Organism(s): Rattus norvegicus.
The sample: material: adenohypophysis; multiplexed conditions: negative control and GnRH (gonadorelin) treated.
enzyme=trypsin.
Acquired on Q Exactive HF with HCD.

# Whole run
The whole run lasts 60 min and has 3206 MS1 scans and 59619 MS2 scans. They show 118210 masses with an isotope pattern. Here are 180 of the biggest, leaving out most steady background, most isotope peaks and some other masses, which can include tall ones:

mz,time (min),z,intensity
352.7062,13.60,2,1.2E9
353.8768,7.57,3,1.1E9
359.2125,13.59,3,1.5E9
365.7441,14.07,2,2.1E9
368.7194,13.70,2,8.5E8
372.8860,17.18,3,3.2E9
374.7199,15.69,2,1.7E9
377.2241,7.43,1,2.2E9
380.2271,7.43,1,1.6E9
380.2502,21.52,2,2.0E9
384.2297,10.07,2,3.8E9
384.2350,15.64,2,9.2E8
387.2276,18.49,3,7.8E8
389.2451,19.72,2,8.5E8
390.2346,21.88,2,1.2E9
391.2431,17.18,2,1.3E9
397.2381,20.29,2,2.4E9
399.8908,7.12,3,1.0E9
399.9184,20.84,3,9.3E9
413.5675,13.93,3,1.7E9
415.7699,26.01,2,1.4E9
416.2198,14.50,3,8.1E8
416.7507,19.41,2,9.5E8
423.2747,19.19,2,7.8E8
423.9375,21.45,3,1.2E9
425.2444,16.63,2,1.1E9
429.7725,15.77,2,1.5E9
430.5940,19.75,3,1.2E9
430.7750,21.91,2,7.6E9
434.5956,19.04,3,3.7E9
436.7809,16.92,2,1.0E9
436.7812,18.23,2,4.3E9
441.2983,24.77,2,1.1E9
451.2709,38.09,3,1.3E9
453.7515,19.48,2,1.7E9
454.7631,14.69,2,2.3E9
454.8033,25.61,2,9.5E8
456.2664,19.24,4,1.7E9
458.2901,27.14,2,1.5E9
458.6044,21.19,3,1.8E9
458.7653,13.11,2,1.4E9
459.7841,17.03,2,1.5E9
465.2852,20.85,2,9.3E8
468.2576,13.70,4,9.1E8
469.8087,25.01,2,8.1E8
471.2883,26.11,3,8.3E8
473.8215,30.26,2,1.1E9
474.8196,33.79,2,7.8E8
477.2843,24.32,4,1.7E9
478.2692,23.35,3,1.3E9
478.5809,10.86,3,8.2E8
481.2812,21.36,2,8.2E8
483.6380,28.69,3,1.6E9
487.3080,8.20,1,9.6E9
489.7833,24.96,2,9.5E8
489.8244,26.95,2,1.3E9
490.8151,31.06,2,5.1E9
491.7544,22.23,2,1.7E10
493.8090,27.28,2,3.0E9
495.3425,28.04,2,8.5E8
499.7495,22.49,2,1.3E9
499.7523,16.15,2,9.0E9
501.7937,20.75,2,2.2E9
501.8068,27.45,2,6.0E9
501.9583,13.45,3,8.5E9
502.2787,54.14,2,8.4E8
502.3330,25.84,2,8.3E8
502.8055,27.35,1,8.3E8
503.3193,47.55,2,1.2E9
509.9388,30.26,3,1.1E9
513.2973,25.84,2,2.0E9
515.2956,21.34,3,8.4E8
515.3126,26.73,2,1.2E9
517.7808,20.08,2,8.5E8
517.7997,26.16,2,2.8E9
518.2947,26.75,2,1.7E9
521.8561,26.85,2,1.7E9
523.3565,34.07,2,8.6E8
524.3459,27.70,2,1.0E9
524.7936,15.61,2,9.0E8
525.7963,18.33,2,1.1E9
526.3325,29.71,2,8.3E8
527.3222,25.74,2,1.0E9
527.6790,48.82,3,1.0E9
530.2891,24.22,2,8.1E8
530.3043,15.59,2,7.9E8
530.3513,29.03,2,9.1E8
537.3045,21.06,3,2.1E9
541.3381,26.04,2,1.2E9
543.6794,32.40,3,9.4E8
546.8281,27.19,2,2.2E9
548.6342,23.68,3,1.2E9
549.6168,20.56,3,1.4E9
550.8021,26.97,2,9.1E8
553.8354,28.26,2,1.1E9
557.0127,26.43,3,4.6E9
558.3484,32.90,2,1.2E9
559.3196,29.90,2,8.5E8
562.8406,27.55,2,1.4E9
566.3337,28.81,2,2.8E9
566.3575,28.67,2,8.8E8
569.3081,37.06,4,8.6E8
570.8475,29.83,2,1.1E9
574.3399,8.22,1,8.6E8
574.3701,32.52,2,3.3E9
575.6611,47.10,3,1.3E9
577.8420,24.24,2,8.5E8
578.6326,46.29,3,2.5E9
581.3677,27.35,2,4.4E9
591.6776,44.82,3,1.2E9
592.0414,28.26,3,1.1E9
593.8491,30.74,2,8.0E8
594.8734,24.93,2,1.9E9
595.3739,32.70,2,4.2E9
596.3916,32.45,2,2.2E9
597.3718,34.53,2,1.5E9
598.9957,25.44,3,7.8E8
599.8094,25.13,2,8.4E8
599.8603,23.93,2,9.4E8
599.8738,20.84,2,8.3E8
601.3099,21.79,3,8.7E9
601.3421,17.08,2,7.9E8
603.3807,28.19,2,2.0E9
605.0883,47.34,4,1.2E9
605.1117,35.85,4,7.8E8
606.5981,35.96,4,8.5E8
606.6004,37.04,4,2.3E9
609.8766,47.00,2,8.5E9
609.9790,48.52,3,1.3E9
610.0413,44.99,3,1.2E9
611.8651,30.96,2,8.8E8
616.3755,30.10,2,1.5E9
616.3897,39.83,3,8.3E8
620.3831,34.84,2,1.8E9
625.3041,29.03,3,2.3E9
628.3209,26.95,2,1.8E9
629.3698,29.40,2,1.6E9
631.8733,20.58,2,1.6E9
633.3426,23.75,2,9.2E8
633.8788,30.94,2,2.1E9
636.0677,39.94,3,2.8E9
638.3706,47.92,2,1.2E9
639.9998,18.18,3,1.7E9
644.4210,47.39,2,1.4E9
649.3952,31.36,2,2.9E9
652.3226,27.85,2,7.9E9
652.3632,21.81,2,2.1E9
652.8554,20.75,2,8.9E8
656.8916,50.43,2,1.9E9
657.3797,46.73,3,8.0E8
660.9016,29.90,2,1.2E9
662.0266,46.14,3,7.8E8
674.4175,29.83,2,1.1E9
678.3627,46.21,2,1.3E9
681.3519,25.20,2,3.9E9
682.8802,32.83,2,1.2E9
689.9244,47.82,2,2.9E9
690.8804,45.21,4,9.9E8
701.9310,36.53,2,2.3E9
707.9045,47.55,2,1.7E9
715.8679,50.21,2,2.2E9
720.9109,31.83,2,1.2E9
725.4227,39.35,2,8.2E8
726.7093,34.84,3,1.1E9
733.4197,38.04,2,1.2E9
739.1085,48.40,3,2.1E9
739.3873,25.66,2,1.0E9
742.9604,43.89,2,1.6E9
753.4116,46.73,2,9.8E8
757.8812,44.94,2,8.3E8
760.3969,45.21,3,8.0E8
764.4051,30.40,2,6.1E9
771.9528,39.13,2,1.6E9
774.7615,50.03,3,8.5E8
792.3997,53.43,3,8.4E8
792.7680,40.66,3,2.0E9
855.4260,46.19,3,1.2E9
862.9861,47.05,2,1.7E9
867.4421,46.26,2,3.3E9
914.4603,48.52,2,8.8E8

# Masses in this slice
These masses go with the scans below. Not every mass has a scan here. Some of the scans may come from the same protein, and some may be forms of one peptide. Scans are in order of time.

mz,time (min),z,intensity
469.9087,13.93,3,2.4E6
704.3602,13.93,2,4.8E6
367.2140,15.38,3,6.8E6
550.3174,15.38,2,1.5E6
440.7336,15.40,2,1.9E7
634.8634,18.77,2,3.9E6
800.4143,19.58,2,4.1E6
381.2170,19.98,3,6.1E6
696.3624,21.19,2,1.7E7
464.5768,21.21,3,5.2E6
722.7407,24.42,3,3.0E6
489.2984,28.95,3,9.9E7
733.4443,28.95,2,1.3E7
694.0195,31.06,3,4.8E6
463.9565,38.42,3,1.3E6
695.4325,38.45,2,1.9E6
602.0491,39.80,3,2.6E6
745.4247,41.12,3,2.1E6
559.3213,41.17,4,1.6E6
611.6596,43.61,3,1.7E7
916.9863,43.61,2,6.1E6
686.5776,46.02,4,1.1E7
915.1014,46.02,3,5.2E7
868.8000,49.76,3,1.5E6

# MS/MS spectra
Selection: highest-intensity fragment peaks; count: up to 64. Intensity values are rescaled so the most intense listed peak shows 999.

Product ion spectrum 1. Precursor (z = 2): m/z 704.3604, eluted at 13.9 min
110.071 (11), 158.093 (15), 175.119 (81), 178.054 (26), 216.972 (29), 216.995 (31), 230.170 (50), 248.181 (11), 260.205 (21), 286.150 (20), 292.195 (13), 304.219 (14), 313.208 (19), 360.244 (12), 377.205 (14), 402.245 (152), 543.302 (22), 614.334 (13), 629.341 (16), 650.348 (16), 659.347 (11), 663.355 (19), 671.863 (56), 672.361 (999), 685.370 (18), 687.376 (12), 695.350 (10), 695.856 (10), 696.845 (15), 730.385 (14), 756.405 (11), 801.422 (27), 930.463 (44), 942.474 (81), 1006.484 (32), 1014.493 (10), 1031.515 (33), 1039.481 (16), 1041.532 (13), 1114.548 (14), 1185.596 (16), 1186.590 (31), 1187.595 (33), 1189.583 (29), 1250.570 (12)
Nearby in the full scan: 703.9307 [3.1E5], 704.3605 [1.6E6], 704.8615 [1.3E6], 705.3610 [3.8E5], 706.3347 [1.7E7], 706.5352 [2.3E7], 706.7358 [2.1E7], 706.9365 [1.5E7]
Interpretation: [+229.1629]-M[+15.9949]TEAAAADVQR [0.99]
Ions assigned: 158.093 (y(1)-NH3), 175.119 (y(1)), 230.170 (cleaved tag), 286.150 (y(2)-NH3), 377.205 (b(1)), 402.245 (y(3)), 543.302 (b(3)-CH4SO), 614.334 (b(4)-CH4SO), 659.347 (y(6)), 672.361 (parent-CH4SO++), 685.370 (b(5)-CH4SO), 695.350 (parent-H2O++), 695.856 (parent-H2O++ M+1), 730.385 (y(7)), 756.405 (b(6)-CH4SO), 801.422 (y(8)), 930.463 (y(9)), 942.474 (b(8)-CH4SO), 1014.493 (y(10)-NH3), 1031.515 (y(10))

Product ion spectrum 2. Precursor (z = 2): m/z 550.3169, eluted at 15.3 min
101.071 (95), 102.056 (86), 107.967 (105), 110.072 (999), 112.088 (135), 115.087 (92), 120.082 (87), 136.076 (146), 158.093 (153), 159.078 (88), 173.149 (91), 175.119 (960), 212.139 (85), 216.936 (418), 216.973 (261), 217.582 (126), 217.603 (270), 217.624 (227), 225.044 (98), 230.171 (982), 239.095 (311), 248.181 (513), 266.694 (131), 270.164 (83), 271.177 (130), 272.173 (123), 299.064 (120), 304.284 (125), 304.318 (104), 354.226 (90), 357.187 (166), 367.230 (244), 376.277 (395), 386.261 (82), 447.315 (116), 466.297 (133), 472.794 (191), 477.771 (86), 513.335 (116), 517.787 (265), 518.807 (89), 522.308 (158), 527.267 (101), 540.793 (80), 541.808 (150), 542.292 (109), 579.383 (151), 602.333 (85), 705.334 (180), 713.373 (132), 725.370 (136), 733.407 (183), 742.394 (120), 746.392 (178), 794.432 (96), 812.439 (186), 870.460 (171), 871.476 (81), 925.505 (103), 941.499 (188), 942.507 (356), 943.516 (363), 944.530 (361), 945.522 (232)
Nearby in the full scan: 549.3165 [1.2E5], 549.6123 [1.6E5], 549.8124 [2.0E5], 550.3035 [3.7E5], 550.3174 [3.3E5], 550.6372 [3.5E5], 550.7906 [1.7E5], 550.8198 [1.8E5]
Interpretation: [+229.1629]-HC[+57.0215]VSVLR [0.90]
Ions assigned: 110.072 (Imm-H), 112.088 (Imm-R-NH3), 158.093 (y(1)-NH3), 175.119 (y(1)), 230.171 (cleaved tag), 271.177 (y(2)-NH3), 357.187 (b(4)++), 367.230 (b(1)), 527.267 (b(2)), 541.808 (parent-NH3++), 713.373 (b(4)), 733.407 (y(6)), 794.432 (b(5)-H2O), 812.439 (b(5)), 925.505 (b(6))

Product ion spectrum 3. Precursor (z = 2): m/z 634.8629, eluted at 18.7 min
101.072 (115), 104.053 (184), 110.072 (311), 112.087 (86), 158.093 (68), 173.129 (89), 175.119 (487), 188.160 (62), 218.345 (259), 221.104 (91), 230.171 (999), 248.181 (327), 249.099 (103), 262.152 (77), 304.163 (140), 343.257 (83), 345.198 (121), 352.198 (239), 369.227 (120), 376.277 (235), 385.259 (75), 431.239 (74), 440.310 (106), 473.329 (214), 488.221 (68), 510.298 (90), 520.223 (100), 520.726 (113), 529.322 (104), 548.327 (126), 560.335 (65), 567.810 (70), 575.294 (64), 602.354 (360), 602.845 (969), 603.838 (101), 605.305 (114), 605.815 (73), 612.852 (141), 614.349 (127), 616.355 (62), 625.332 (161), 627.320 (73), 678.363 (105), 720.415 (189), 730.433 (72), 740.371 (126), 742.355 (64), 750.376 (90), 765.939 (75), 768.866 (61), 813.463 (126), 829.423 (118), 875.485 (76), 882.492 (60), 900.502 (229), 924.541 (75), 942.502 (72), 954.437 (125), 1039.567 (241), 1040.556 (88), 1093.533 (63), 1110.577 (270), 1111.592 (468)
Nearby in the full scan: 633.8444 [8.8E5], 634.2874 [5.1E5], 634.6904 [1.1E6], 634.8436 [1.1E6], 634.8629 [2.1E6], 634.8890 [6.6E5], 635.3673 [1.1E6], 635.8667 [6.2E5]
Interpretation: [+229.1629]-PITTGNSPPR [0.99]
Ions assigned: 112.087 (Imm-R-NH3), 158.093 (y(1)-NH3), 175.119 (y(1)), 230.171 (cleaved tag), 352.198 (y(3)-NH3), 369.227 (y(3)), 440.310 (b(2)), 627.320 (y(6)), 813.463 (b(6)), 829.423 (y(8)), 882.492 (b(7)-H2O), 900.502 (b(7)), 942.502 (y(9))

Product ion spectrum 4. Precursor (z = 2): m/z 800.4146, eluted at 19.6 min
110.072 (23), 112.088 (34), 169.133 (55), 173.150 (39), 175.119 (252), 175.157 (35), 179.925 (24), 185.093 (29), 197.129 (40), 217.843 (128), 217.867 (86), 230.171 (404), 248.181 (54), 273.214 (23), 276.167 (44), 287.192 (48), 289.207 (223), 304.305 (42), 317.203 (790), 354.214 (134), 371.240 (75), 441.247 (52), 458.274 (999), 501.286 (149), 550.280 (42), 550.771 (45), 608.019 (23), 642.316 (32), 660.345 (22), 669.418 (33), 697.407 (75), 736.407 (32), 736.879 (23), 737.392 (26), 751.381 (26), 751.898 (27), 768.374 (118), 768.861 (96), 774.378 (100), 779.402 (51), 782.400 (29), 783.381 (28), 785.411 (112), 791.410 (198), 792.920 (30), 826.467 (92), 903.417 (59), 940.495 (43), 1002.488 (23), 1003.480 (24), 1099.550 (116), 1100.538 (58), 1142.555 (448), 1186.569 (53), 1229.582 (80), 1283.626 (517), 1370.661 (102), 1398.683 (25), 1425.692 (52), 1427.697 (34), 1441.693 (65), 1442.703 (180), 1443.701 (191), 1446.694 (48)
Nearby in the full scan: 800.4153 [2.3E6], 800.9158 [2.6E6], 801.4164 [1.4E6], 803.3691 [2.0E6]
Interpretation: [+229.1629]-SPSPVENSDSPVR [0.99]
Ions assigned: 112.088 (Imm-R-NH3), 169.133 (int(PV-CO)), 175.119 (y(1)), 185.093 (int(PS)), 197.129 (int(PV)), 230.171 (cleaved tag), 289.207 (a(1)), 317.203 (b(1)), 354.214 (y(3)-NH3), 371.240 (y(3)), 441.247 (y(4)-NH3), 458.274 (y(4)), 501.286 (b(3)), 550.280 (y(10)++), 642.316 (y(12)++), 669.418 (a(5)), 697.407 (b(5)), 774.378 (y(7)), 791.410 (parent-H2O++), 903.417 (y(8)), 940.495 (b(7)), 1002.488 (y(9)), 1099.550 (y(10)), 1142.555 (b(9)), 1186.569 (y(11)), 1229.582 (b(10)), 1283.626 (y(12)), 1425.692 (b(12))

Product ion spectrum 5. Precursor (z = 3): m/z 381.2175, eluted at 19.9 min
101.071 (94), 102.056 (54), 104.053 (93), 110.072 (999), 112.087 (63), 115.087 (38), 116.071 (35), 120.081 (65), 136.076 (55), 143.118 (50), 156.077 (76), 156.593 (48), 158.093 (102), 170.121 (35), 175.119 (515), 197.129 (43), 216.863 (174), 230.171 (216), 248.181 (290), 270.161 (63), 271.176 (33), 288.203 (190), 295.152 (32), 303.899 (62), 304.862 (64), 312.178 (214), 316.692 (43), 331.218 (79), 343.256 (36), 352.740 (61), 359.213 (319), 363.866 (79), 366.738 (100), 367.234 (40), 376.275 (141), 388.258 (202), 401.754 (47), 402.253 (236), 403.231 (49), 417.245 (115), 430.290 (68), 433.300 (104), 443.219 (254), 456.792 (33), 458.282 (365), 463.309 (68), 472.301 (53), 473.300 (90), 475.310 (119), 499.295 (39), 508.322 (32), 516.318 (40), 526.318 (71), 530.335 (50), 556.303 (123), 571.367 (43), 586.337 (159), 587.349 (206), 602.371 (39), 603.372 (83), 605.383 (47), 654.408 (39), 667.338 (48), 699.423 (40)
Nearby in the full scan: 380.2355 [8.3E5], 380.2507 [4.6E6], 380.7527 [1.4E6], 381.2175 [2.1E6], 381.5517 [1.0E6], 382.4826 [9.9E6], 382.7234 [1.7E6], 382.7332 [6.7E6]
Interpretation: [+229.1629]-EVQLMHR [0.99]
Ions assigned: 101.071 (Imm-Q), 102.056 (Imm-E), 104.053 (Imm-M), 110.072 (Imm-H), 112.087 (Imm-R-NH3), 156.593 (y(2)++), 158.093 (y(1)-NH3), 175.119 (y(1)), 230.171 (cleaved tag), 295.152 (y(2)-NH3), 312.178 (y(2)), 331.218 (a(1)), 359.213 (b(1)), 430.290 (a(2)), 443.219 (y(3)), 458.282 (b(2)), 556.303 (y(4)), 586.337 (b(3)), 667.338 (y(5)-NH3), 699.423 (b(4))

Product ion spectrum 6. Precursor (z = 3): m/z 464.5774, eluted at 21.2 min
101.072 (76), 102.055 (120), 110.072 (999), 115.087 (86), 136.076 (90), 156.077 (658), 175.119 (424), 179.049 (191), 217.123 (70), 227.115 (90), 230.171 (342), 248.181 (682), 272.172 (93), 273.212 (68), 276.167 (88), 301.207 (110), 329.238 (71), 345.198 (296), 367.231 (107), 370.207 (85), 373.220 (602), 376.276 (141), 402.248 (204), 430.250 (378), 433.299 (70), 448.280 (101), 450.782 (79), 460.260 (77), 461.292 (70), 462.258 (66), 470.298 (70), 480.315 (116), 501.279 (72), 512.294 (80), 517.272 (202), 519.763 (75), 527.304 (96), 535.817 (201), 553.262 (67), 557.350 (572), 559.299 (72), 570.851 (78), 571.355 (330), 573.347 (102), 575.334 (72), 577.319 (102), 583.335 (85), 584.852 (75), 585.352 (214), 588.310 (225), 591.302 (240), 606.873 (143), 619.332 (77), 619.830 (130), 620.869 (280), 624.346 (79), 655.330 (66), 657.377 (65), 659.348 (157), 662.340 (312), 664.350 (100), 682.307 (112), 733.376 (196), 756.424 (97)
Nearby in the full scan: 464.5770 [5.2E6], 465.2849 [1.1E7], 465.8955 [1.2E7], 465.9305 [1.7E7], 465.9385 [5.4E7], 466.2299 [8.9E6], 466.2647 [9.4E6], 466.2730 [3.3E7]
Relative to scan 1, the neutral mass is about 16.00 Da lighter. Shared peaks include that scan's y(1), y(3) and y(6).
Interpretation: [+229.1629]-MTEAAAADVQR [0.99]
Ions assigned: 101.072 (Imm-Q), 102.055 (Imm-E), 175.119 (y(1)), 230.171 (cleaved tag), 402.248 (y(3)), 462.258 (b(2)), 517.272 (y(4)), 588.310 (y(5)), 591.302 (b(3)), 659.348 (y(6)), 662.340 (b(4)), 733.376 (b(5))

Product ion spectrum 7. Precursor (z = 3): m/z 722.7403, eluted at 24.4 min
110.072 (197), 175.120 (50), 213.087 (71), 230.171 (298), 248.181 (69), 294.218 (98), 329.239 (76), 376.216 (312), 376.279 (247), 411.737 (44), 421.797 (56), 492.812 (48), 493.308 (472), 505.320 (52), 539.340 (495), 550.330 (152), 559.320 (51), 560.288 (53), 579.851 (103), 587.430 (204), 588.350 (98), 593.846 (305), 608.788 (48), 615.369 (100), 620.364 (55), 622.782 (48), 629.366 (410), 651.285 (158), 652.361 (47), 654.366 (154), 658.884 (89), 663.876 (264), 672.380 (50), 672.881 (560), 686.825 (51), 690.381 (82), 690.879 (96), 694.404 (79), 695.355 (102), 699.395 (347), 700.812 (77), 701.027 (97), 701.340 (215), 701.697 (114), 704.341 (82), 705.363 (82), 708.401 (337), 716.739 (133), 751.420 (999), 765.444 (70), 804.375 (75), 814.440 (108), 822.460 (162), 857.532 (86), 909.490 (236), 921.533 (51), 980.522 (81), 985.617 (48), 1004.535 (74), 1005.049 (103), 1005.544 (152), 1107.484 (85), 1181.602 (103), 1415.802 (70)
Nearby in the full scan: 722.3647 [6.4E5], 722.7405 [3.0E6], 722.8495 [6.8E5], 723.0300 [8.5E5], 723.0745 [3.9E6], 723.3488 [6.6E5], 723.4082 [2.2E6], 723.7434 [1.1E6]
Interpretation: [+229.1629]-K[+229.1629]PSVDNSASAPDYK[+229.1629] [0.99]
Ions assigned: 213.087 (int(PD)), 230.171 (cleaved tag), 294.218 (b(1)++), 376.216 (y(4)++), 376.279 (y(1)), 411.737 (y(5)++), 493.308 (b(5)++), 539.340 (y(2)), 550.330 (b(6)++), 587.430 (b(1)), 593.846 (b(7)++), 620.364 (b(8)-H2O++), 629.366 (b(8)++), 654.366 (y(3)), 663.876 (b(9)-H2O++), 672.881 (b(9)++), 699.395 (b(10)-H2O++), 708.401 (b(10)++), 716.739 (parent-H2O+++), 751.420 (y(4)), 814.440 (b(12)++), 822.460 (y(5)), 909.490 (y(6)), 980.522 (y(7)), 985.617 (b(5)), 1181.602 (y(9)), 1415.802 (b(10))

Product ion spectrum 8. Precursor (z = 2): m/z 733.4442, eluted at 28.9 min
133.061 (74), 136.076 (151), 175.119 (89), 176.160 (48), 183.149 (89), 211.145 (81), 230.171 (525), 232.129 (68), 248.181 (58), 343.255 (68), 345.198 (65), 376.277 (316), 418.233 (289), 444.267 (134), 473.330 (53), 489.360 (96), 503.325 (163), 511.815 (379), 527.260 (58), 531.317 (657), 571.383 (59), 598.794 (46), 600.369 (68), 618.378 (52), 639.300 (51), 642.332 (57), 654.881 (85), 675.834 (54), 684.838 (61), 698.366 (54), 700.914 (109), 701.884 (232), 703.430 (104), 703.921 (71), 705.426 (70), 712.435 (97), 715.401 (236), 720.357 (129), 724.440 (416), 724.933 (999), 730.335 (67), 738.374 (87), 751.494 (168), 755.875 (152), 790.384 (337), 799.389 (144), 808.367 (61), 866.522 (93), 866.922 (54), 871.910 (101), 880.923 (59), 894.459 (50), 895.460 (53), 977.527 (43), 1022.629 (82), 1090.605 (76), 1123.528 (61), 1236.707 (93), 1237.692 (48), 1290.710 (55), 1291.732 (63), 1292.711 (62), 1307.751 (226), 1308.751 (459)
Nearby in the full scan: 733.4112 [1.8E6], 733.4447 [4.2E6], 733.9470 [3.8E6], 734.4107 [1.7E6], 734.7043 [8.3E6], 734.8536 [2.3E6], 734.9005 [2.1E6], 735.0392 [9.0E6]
Interpretation: [+229.1629]-VDRDYVLK[+229.1629] [0.98]
Ions assigned: 136.076 (Imm-Y), 230.171 (cleaved tag), 376.277 (y(1)), 444.267 (b(2)), 489.360 (y(2)), 511.815 (y(6)++), 600.369 (b(3)), 698.366 (b(4)-NH3), 715.401 (b(4)), 724.440 (parent-H2O++), 724.933 (parent-NH3++), 751.494 (y(4)), 866.522 (y(5)), 977.527 (b(6)), 1022.629 (y(6)), 1090.605 (b(7))

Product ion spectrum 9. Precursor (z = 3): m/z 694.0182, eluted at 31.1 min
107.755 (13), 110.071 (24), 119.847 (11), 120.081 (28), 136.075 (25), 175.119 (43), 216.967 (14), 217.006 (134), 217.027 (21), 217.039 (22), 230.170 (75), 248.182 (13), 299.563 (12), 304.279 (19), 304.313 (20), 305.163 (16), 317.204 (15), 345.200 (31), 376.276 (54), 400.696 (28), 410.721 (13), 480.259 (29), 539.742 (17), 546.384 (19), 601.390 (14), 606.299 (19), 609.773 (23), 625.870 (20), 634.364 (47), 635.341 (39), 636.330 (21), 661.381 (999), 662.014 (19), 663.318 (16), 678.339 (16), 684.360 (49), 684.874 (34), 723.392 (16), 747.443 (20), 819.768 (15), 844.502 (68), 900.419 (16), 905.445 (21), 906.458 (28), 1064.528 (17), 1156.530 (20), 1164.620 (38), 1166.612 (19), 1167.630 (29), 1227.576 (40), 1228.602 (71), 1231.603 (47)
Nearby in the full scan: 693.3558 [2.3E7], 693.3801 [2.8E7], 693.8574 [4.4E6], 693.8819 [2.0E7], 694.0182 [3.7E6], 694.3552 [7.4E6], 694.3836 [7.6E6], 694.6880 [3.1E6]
Interpretation: [+229.1629]-DNFHGYDGTPIEEK[+229.1629] [0.99]
Ions assigned: 110.071 (Imm-H), 120.081 (Imm-F), 136.075 (Imm-Y), 230.170 (cleaved tag), 317.204 (a(1)), 345.200 (b(1)), 376.276 (y(1)), 400.696 (b(5)++), 539.742 (b(7)++), 606.299 (b(3)), 609.773 (b(9)-H2O++), 634.364 (y(3)), 747.443 (y(4)), 844.502 (y(5))

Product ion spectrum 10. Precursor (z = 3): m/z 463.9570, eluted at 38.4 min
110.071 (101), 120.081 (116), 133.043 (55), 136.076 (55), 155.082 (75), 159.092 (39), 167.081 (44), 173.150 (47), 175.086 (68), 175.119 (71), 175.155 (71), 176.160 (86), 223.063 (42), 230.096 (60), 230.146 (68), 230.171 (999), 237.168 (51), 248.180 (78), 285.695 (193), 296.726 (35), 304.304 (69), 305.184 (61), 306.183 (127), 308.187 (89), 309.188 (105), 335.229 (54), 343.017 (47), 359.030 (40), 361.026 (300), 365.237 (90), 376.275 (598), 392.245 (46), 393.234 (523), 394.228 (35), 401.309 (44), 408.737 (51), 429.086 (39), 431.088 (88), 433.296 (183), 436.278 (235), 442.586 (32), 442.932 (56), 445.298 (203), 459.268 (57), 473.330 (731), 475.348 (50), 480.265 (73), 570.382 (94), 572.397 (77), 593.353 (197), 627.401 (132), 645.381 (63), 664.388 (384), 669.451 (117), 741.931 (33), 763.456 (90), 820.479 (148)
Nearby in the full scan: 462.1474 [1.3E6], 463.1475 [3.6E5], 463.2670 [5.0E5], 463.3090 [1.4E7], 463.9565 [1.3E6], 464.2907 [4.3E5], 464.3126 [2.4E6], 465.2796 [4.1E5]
Interpretation: [+229.1629]-YSLAVGPPK[+229.1629] [0.99]
Ions assigned: 136.076 (Imm-Y), 155.082 (int(GP)), 230.171 (cleaved tag), 237.168 (y(2)++), 285.695 (y(3)++), 365.237 (a(1)), 376.275 (y(1)), 393.234 (b(1)), 473.330 (y(2)), 480.265 (b(2)), 570.382 (y(3)), 593.353 (b(3)), 627.401 (y(4)), 664.388 (b(4)), 763.456 (b(5)), 820.479 (b(6))

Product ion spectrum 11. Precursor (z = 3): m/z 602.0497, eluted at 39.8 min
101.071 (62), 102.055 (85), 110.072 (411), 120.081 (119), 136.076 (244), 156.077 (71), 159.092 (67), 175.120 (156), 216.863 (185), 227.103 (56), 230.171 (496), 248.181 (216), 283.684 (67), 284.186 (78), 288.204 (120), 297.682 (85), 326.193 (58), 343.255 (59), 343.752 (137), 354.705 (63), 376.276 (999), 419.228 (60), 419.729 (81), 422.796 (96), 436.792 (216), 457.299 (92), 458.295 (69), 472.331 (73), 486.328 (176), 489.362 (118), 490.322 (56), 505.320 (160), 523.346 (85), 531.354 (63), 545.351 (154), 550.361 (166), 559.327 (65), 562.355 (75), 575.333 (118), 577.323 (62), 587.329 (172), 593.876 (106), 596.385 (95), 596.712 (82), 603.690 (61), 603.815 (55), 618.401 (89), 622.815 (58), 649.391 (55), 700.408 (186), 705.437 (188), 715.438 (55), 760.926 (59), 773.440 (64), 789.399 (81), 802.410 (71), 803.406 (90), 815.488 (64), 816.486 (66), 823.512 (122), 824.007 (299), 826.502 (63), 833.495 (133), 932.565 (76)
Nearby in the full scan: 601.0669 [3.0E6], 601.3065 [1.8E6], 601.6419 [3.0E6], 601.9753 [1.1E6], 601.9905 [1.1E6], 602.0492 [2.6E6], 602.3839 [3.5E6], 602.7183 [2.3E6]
Interpretation: [+229.1629]-K[+229.1629]VWVQSLEK[+229.1629] [0.99]
Ions assigned: 101.071 (Imm-Q), 102.055 (Imm-E), 159.092 (Imm-W), 230.171 (cleaved tag), 343.752 (b(2)++), 376.276 (y(1)), 436.792 (b(3)++), 486.328 (b(4)++), 505.320 (y(2)), 550.361 (b(5)++), 593.876 (b(6)++), 618.401 (y(3)), 705.437 (y(4)), 815.488 (y(5)-H2O), 816.486 (y(5)-H2O M+1), 833.495 (y(5)), 932.565 (y(6))

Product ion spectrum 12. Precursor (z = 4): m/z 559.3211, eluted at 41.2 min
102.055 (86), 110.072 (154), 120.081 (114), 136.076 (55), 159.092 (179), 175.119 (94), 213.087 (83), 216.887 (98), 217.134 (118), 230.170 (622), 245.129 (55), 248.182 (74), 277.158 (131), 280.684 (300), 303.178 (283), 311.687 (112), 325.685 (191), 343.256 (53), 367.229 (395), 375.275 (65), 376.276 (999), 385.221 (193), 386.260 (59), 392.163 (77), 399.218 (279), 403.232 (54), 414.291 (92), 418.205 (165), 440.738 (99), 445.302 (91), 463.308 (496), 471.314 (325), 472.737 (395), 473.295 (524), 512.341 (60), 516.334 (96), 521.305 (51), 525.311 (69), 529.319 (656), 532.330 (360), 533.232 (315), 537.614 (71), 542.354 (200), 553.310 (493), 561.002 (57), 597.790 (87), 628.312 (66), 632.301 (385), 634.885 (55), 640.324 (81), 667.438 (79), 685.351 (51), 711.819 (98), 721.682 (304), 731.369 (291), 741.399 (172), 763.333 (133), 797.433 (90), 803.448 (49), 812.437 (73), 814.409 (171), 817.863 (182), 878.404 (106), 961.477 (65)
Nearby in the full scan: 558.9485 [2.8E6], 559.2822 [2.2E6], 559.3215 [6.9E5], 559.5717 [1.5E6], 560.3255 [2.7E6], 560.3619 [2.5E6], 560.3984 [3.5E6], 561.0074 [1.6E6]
Interpretation: [+229.1629]-ALGPVESLQGHLQDPSK[+229.1629] [0.90]
Ions assigned: 102.055 (Imm-E), 110.072 (Imm-H), 230.170 (cleaved tag), 280.684 (y(3)++), 376.276 (y(1)), 414.291 (b(2)), 445.302 (y(2)-H2O), 463.308 (y(2)), 471.314 (b(3)), 542.354 (y(3)-H2O), 667.438 (b(5)), 803.448 (y(5))

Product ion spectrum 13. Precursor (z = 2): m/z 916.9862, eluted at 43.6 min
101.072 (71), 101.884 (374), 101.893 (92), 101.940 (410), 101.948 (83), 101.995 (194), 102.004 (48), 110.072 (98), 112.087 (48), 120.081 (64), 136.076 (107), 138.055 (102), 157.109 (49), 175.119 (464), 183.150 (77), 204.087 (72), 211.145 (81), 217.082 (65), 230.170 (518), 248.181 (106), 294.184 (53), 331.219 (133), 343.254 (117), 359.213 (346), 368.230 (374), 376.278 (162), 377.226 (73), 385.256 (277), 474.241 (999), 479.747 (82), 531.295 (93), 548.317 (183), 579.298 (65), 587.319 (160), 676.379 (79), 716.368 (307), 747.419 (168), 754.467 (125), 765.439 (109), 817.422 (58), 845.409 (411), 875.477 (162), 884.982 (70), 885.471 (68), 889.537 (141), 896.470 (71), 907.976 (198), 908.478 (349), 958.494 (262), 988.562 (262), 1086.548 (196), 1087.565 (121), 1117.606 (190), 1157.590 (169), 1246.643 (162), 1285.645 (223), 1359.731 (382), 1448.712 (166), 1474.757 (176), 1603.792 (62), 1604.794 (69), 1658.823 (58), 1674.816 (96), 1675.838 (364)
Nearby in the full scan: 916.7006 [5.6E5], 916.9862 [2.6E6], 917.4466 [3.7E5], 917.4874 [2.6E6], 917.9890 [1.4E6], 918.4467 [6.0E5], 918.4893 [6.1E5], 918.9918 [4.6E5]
Interpretation: [+229.1629]-EDLEELQAQYPIR [0.99]
Ions assigned: 101.072 (Imm-Q), 112.087 (Imm-R-NH3), 136.076 (Imm-Y), 157.109 (y(1)-H2O), 175.119 (y(1)), 183.150 (int(PI-CO)), 211.145 (int(PI)), 230.170 (cleaved tag), 331.219 (a(1)), 359.213 (b(1)), 368.230 (y(3)-NH3), 385.256 (y(3)), 474.241 (b(2)), 531.295 (y(4)-NH3), 548.317 (y(4)), 587.319 (b(3)), 676.379 (y(5)), 716.368 (b(4)), 747.419 (y(6)), 845.409 (b(5)), 875.477 (y(7)), 907.976 (parent-H2O++), 908.478 (parent-NH3++), 958.494 (b(6)), 988.562 (y(8)), 1086.548 (b(7)), 1117.606 (y(9)), 1157.590 (b(8)), 1246.643 (y(10)), 1285.645 (b(9)), 1359.731 (y(11)), 1448.712 (b(10)), 1474.757 (y(12))

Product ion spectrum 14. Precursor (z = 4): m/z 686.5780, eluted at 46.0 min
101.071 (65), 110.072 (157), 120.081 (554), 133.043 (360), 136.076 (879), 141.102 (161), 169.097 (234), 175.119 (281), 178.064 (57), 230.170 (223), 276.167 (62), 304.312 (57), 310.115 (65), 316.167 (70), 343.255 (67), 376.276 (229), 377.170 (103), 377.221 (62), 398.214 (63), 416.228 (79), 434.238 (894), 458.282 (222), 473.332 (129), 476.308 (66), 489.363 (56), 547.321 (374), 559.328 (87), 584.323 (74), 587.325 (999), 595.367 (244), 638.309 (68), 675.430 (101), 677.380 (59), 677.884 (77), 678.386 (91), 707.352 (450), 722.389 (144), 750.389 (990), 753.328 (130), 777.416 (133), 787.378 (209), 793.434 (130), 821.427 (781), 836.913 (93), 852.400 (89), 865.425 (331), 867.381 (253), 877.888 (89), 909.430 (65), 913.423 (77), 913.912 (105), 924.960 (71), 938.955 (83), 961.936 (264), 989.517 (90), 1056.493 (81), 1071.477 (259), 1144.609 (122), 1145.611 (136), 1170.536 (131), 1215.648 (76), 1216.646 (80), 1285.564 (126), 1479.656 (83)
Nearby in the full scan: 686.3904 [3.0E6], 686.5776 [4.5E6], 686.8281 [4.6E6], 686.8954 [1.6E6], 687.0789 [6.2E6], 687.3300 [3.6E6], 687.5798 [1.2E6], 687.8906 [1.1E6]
Interpretation: [+229.1629]-LDEYAPAFQGHDVGFC[+57.0215]C[+57.0215]LGTTR [0.99]
Ions assigned: 101.071 (Imm-Q), 110.072 (Imm-H), 120.081 (Imm-F), 133.043 (Imm-C(cam)), 136.076 (Imm-Y), 141.102 (int(AP-CO)), 169.097 (int(AP)), 175.119 (y(1)), 230.170 (cleaved tag), 276.167 (y(2)), 310.115 (int(GHD)), 316.167 (int(PAF)), 343.255 (b(1)), 416.228 (y(4)-H2O), 434.238 (y(4)), 458.282 (b(2)), 547.321 (y(5)), 559.328 (a(3)), 587.325 (b(3)), 638.309 (int(PAFQGH)), 707.352 (y(6)), 722.389 (a(4)), 750.389 (b(4)), 787.378 (b(12)++), 793.434 (a(5)), 821.427 (b(5)), 836.913 (b(13)++), 865.425 (b(14)++), 867.381 (y(7)), 877.888 (y(15)++), 938.955 (b(15)++), 961.936 (y(17)++), 989.517 (b(7)), 1071.477 (y(9)), 1170.536 (y(10)), 1285.564 (y(11)), 1479.656 (y(13))

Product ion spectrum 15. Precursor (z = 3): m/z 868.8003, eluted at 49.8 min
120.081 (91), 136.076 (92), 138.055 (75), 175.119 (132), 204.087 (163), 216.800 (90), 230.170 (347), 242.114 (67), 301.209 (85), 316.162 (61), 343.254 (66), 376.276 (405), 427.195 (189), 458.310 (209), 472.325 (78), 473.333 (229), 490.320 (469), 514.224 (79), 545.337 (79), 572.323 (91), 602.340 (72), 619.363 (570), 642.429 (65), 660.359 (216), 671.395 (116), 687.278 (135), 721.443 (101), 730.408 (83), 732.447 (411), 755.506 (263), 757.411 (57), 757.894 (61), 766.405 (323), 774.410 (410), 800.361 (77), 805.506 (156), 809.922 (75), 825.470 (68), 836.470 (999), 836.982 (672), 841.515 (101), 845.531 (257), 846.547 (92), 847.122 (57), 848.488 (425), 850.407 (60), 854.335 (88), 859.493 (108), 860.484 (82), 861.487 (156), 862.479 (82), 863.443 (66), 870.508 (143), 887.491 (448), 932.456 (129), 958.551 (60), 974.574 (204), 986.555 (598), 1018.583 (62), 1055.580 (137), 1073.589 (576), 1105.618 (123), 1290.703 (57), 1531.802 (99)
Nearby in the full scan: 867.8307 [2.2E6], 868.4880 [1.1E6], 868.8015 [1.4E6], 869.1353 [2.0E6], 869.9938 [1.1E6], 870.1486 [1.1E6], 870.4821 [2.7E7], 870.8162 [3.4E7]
Interpretation: [+229.1629]-AMLN[+0.9840]NLVSPGSGQMELLENK[+229.1629] [0.98]
Ions assigned: 230.170 (cleaved tag), 242.114 (int(SPG)), 301.209 (b(1)), 376.276 (y(1)), 427.195 (int(PGSGQ)), 490.320 (y(2)), 545.337 (b(3)), 602.340 (y(3)-NH3), 619.363 (y(3)), 660.359 (b(4)), 732.447 (y(4)), 757.894 (y(12)-NH3++), 766.405 (y(12)++), 774.410 (b(5)), 809.922 (y(13)++), 845.531 (y(5)), 859.493 (a(6)), 887.491 (b(6)), 974.574 (y(6)), 986.555 (b(7)), 1055.580 (b(8)-H2O), 1073.589 (b(8)), 1105.618 (y(7)), 1290.703 (y(9)), 1531.802 (y(12))

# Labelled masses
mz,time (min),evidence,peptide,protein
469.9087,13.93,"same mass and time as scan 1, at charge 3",[+229.1629]-M[+15.9949]TEAAAADVQR,Cndp2
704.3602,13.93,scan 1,[+229.1629]-M[+15.9949]TEAAAADVQR,Cndp2
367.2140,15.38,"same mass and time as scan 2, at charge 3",[+229.1629]-HC[+57.0215]VSVLR,Llgl1
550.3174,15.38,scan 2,[+229.1629]-HC[+57.0215]VSVLR,Llgl1
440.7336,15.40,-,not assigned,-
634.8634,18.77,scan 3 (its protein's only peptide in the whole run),[+229.1629]-PITTGNSPPR,Rpa1 (rests on one peptide)
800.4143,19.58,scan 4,[+229.1629]-SPSPVENSDSPVR,Svil
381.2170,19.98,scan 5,[+229.1629]-EVQLMHR,Llgl1
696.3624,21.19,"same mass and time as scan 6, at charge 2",[+229.1629]-MTEAAAADVQR,Cndp2
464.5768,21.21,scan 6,[+229.1629]-MTEAAAADVQR,Cndp2
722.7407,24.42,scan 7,[+229.1629]-K[+229.1629]PSVDNSASAPDYK[+229.1629],Svil
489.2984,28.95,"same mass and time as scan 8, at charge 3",[+229.1629]-VDRDYVLK[+229.1629],Htatip2
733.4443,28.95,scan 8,[+229.1629]-VDRDYVLK[+229.1629],Htatip2
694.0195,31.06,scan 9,[+229.1629]-DNFHGYDGTPIEEK[+229.1629],Spty2d1
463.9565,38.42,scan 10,[+229.1629]-YSLAVGPPK[+229.1629],Spty2d1
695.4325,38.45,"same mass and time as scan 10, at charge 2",[+229.1629]-YSLAVGPPK[+229.1629],Spty2d1
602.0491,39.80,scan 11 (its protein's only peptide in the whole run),[+229.1629]-K[+229.1629]VWVQSLEK[+229.1629],Atf2 (rests on one peptide)
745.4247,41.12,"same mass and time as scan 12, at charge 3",[+229.1629]-ALGPVESLQGHLQDPSK[+229.1629],Llgl1
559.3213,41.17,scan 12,[+229.1629]-ALGPVESLQGHLQDPSK[+229.1629],Llgl1
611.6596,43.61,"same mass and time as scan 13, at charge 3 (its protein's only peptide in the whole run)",[+229.1629]-EDLEELQAQYPIR,Cyb5r1 (rests on one peptide)
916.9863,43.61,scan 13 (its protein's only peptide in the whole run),[+229.1629]-EDLEELQAQYPIR,Cyb5r1 (rests on one peptide)
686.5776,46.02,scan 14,[+229.1629]-LDEYAPAFQGHDVGFC[+57.0215]C[+57.0215]LGTTR,Htatip2
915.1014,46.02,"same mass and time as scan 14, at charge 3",[+229.1629]-LDEYAPAFQGHDVGFC[+57.0215]C[+57.0215]LGTTR,Htatip2
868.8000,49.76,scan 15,[+229.1629]-AMLN[+0.9840]NLVSPGSGQMELLENK[+229.1629],Htatip2

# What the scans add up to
- Scans 2, 5 and 12: 3 peptides of Lethal(2) giant larvae protein homolog 1 (Llgl1, Q8K4K5). These scans cover residues 193-209, 320-326 and 780-786 of its 1036 residues.
- Scans 4 and 7: 2 peptides of Supervillin (Svil, A0A8I6GFU3). These scans cover residues 936-962 of its 2252 residues.
- Scans 8, 14 and 15: 3 peptides of Protein HTATIP2 (Htatip2, B0BNF8). These scans cover residues 75-96, 107-114 and 209-228 of its 242 residues.
- Scans 9 and 10: 2 peptides of Protein SPT2 homolog (Spty2d1, A0A8I6AF29). These scans cover residues 23-31 and 91-104 of its 681 residues.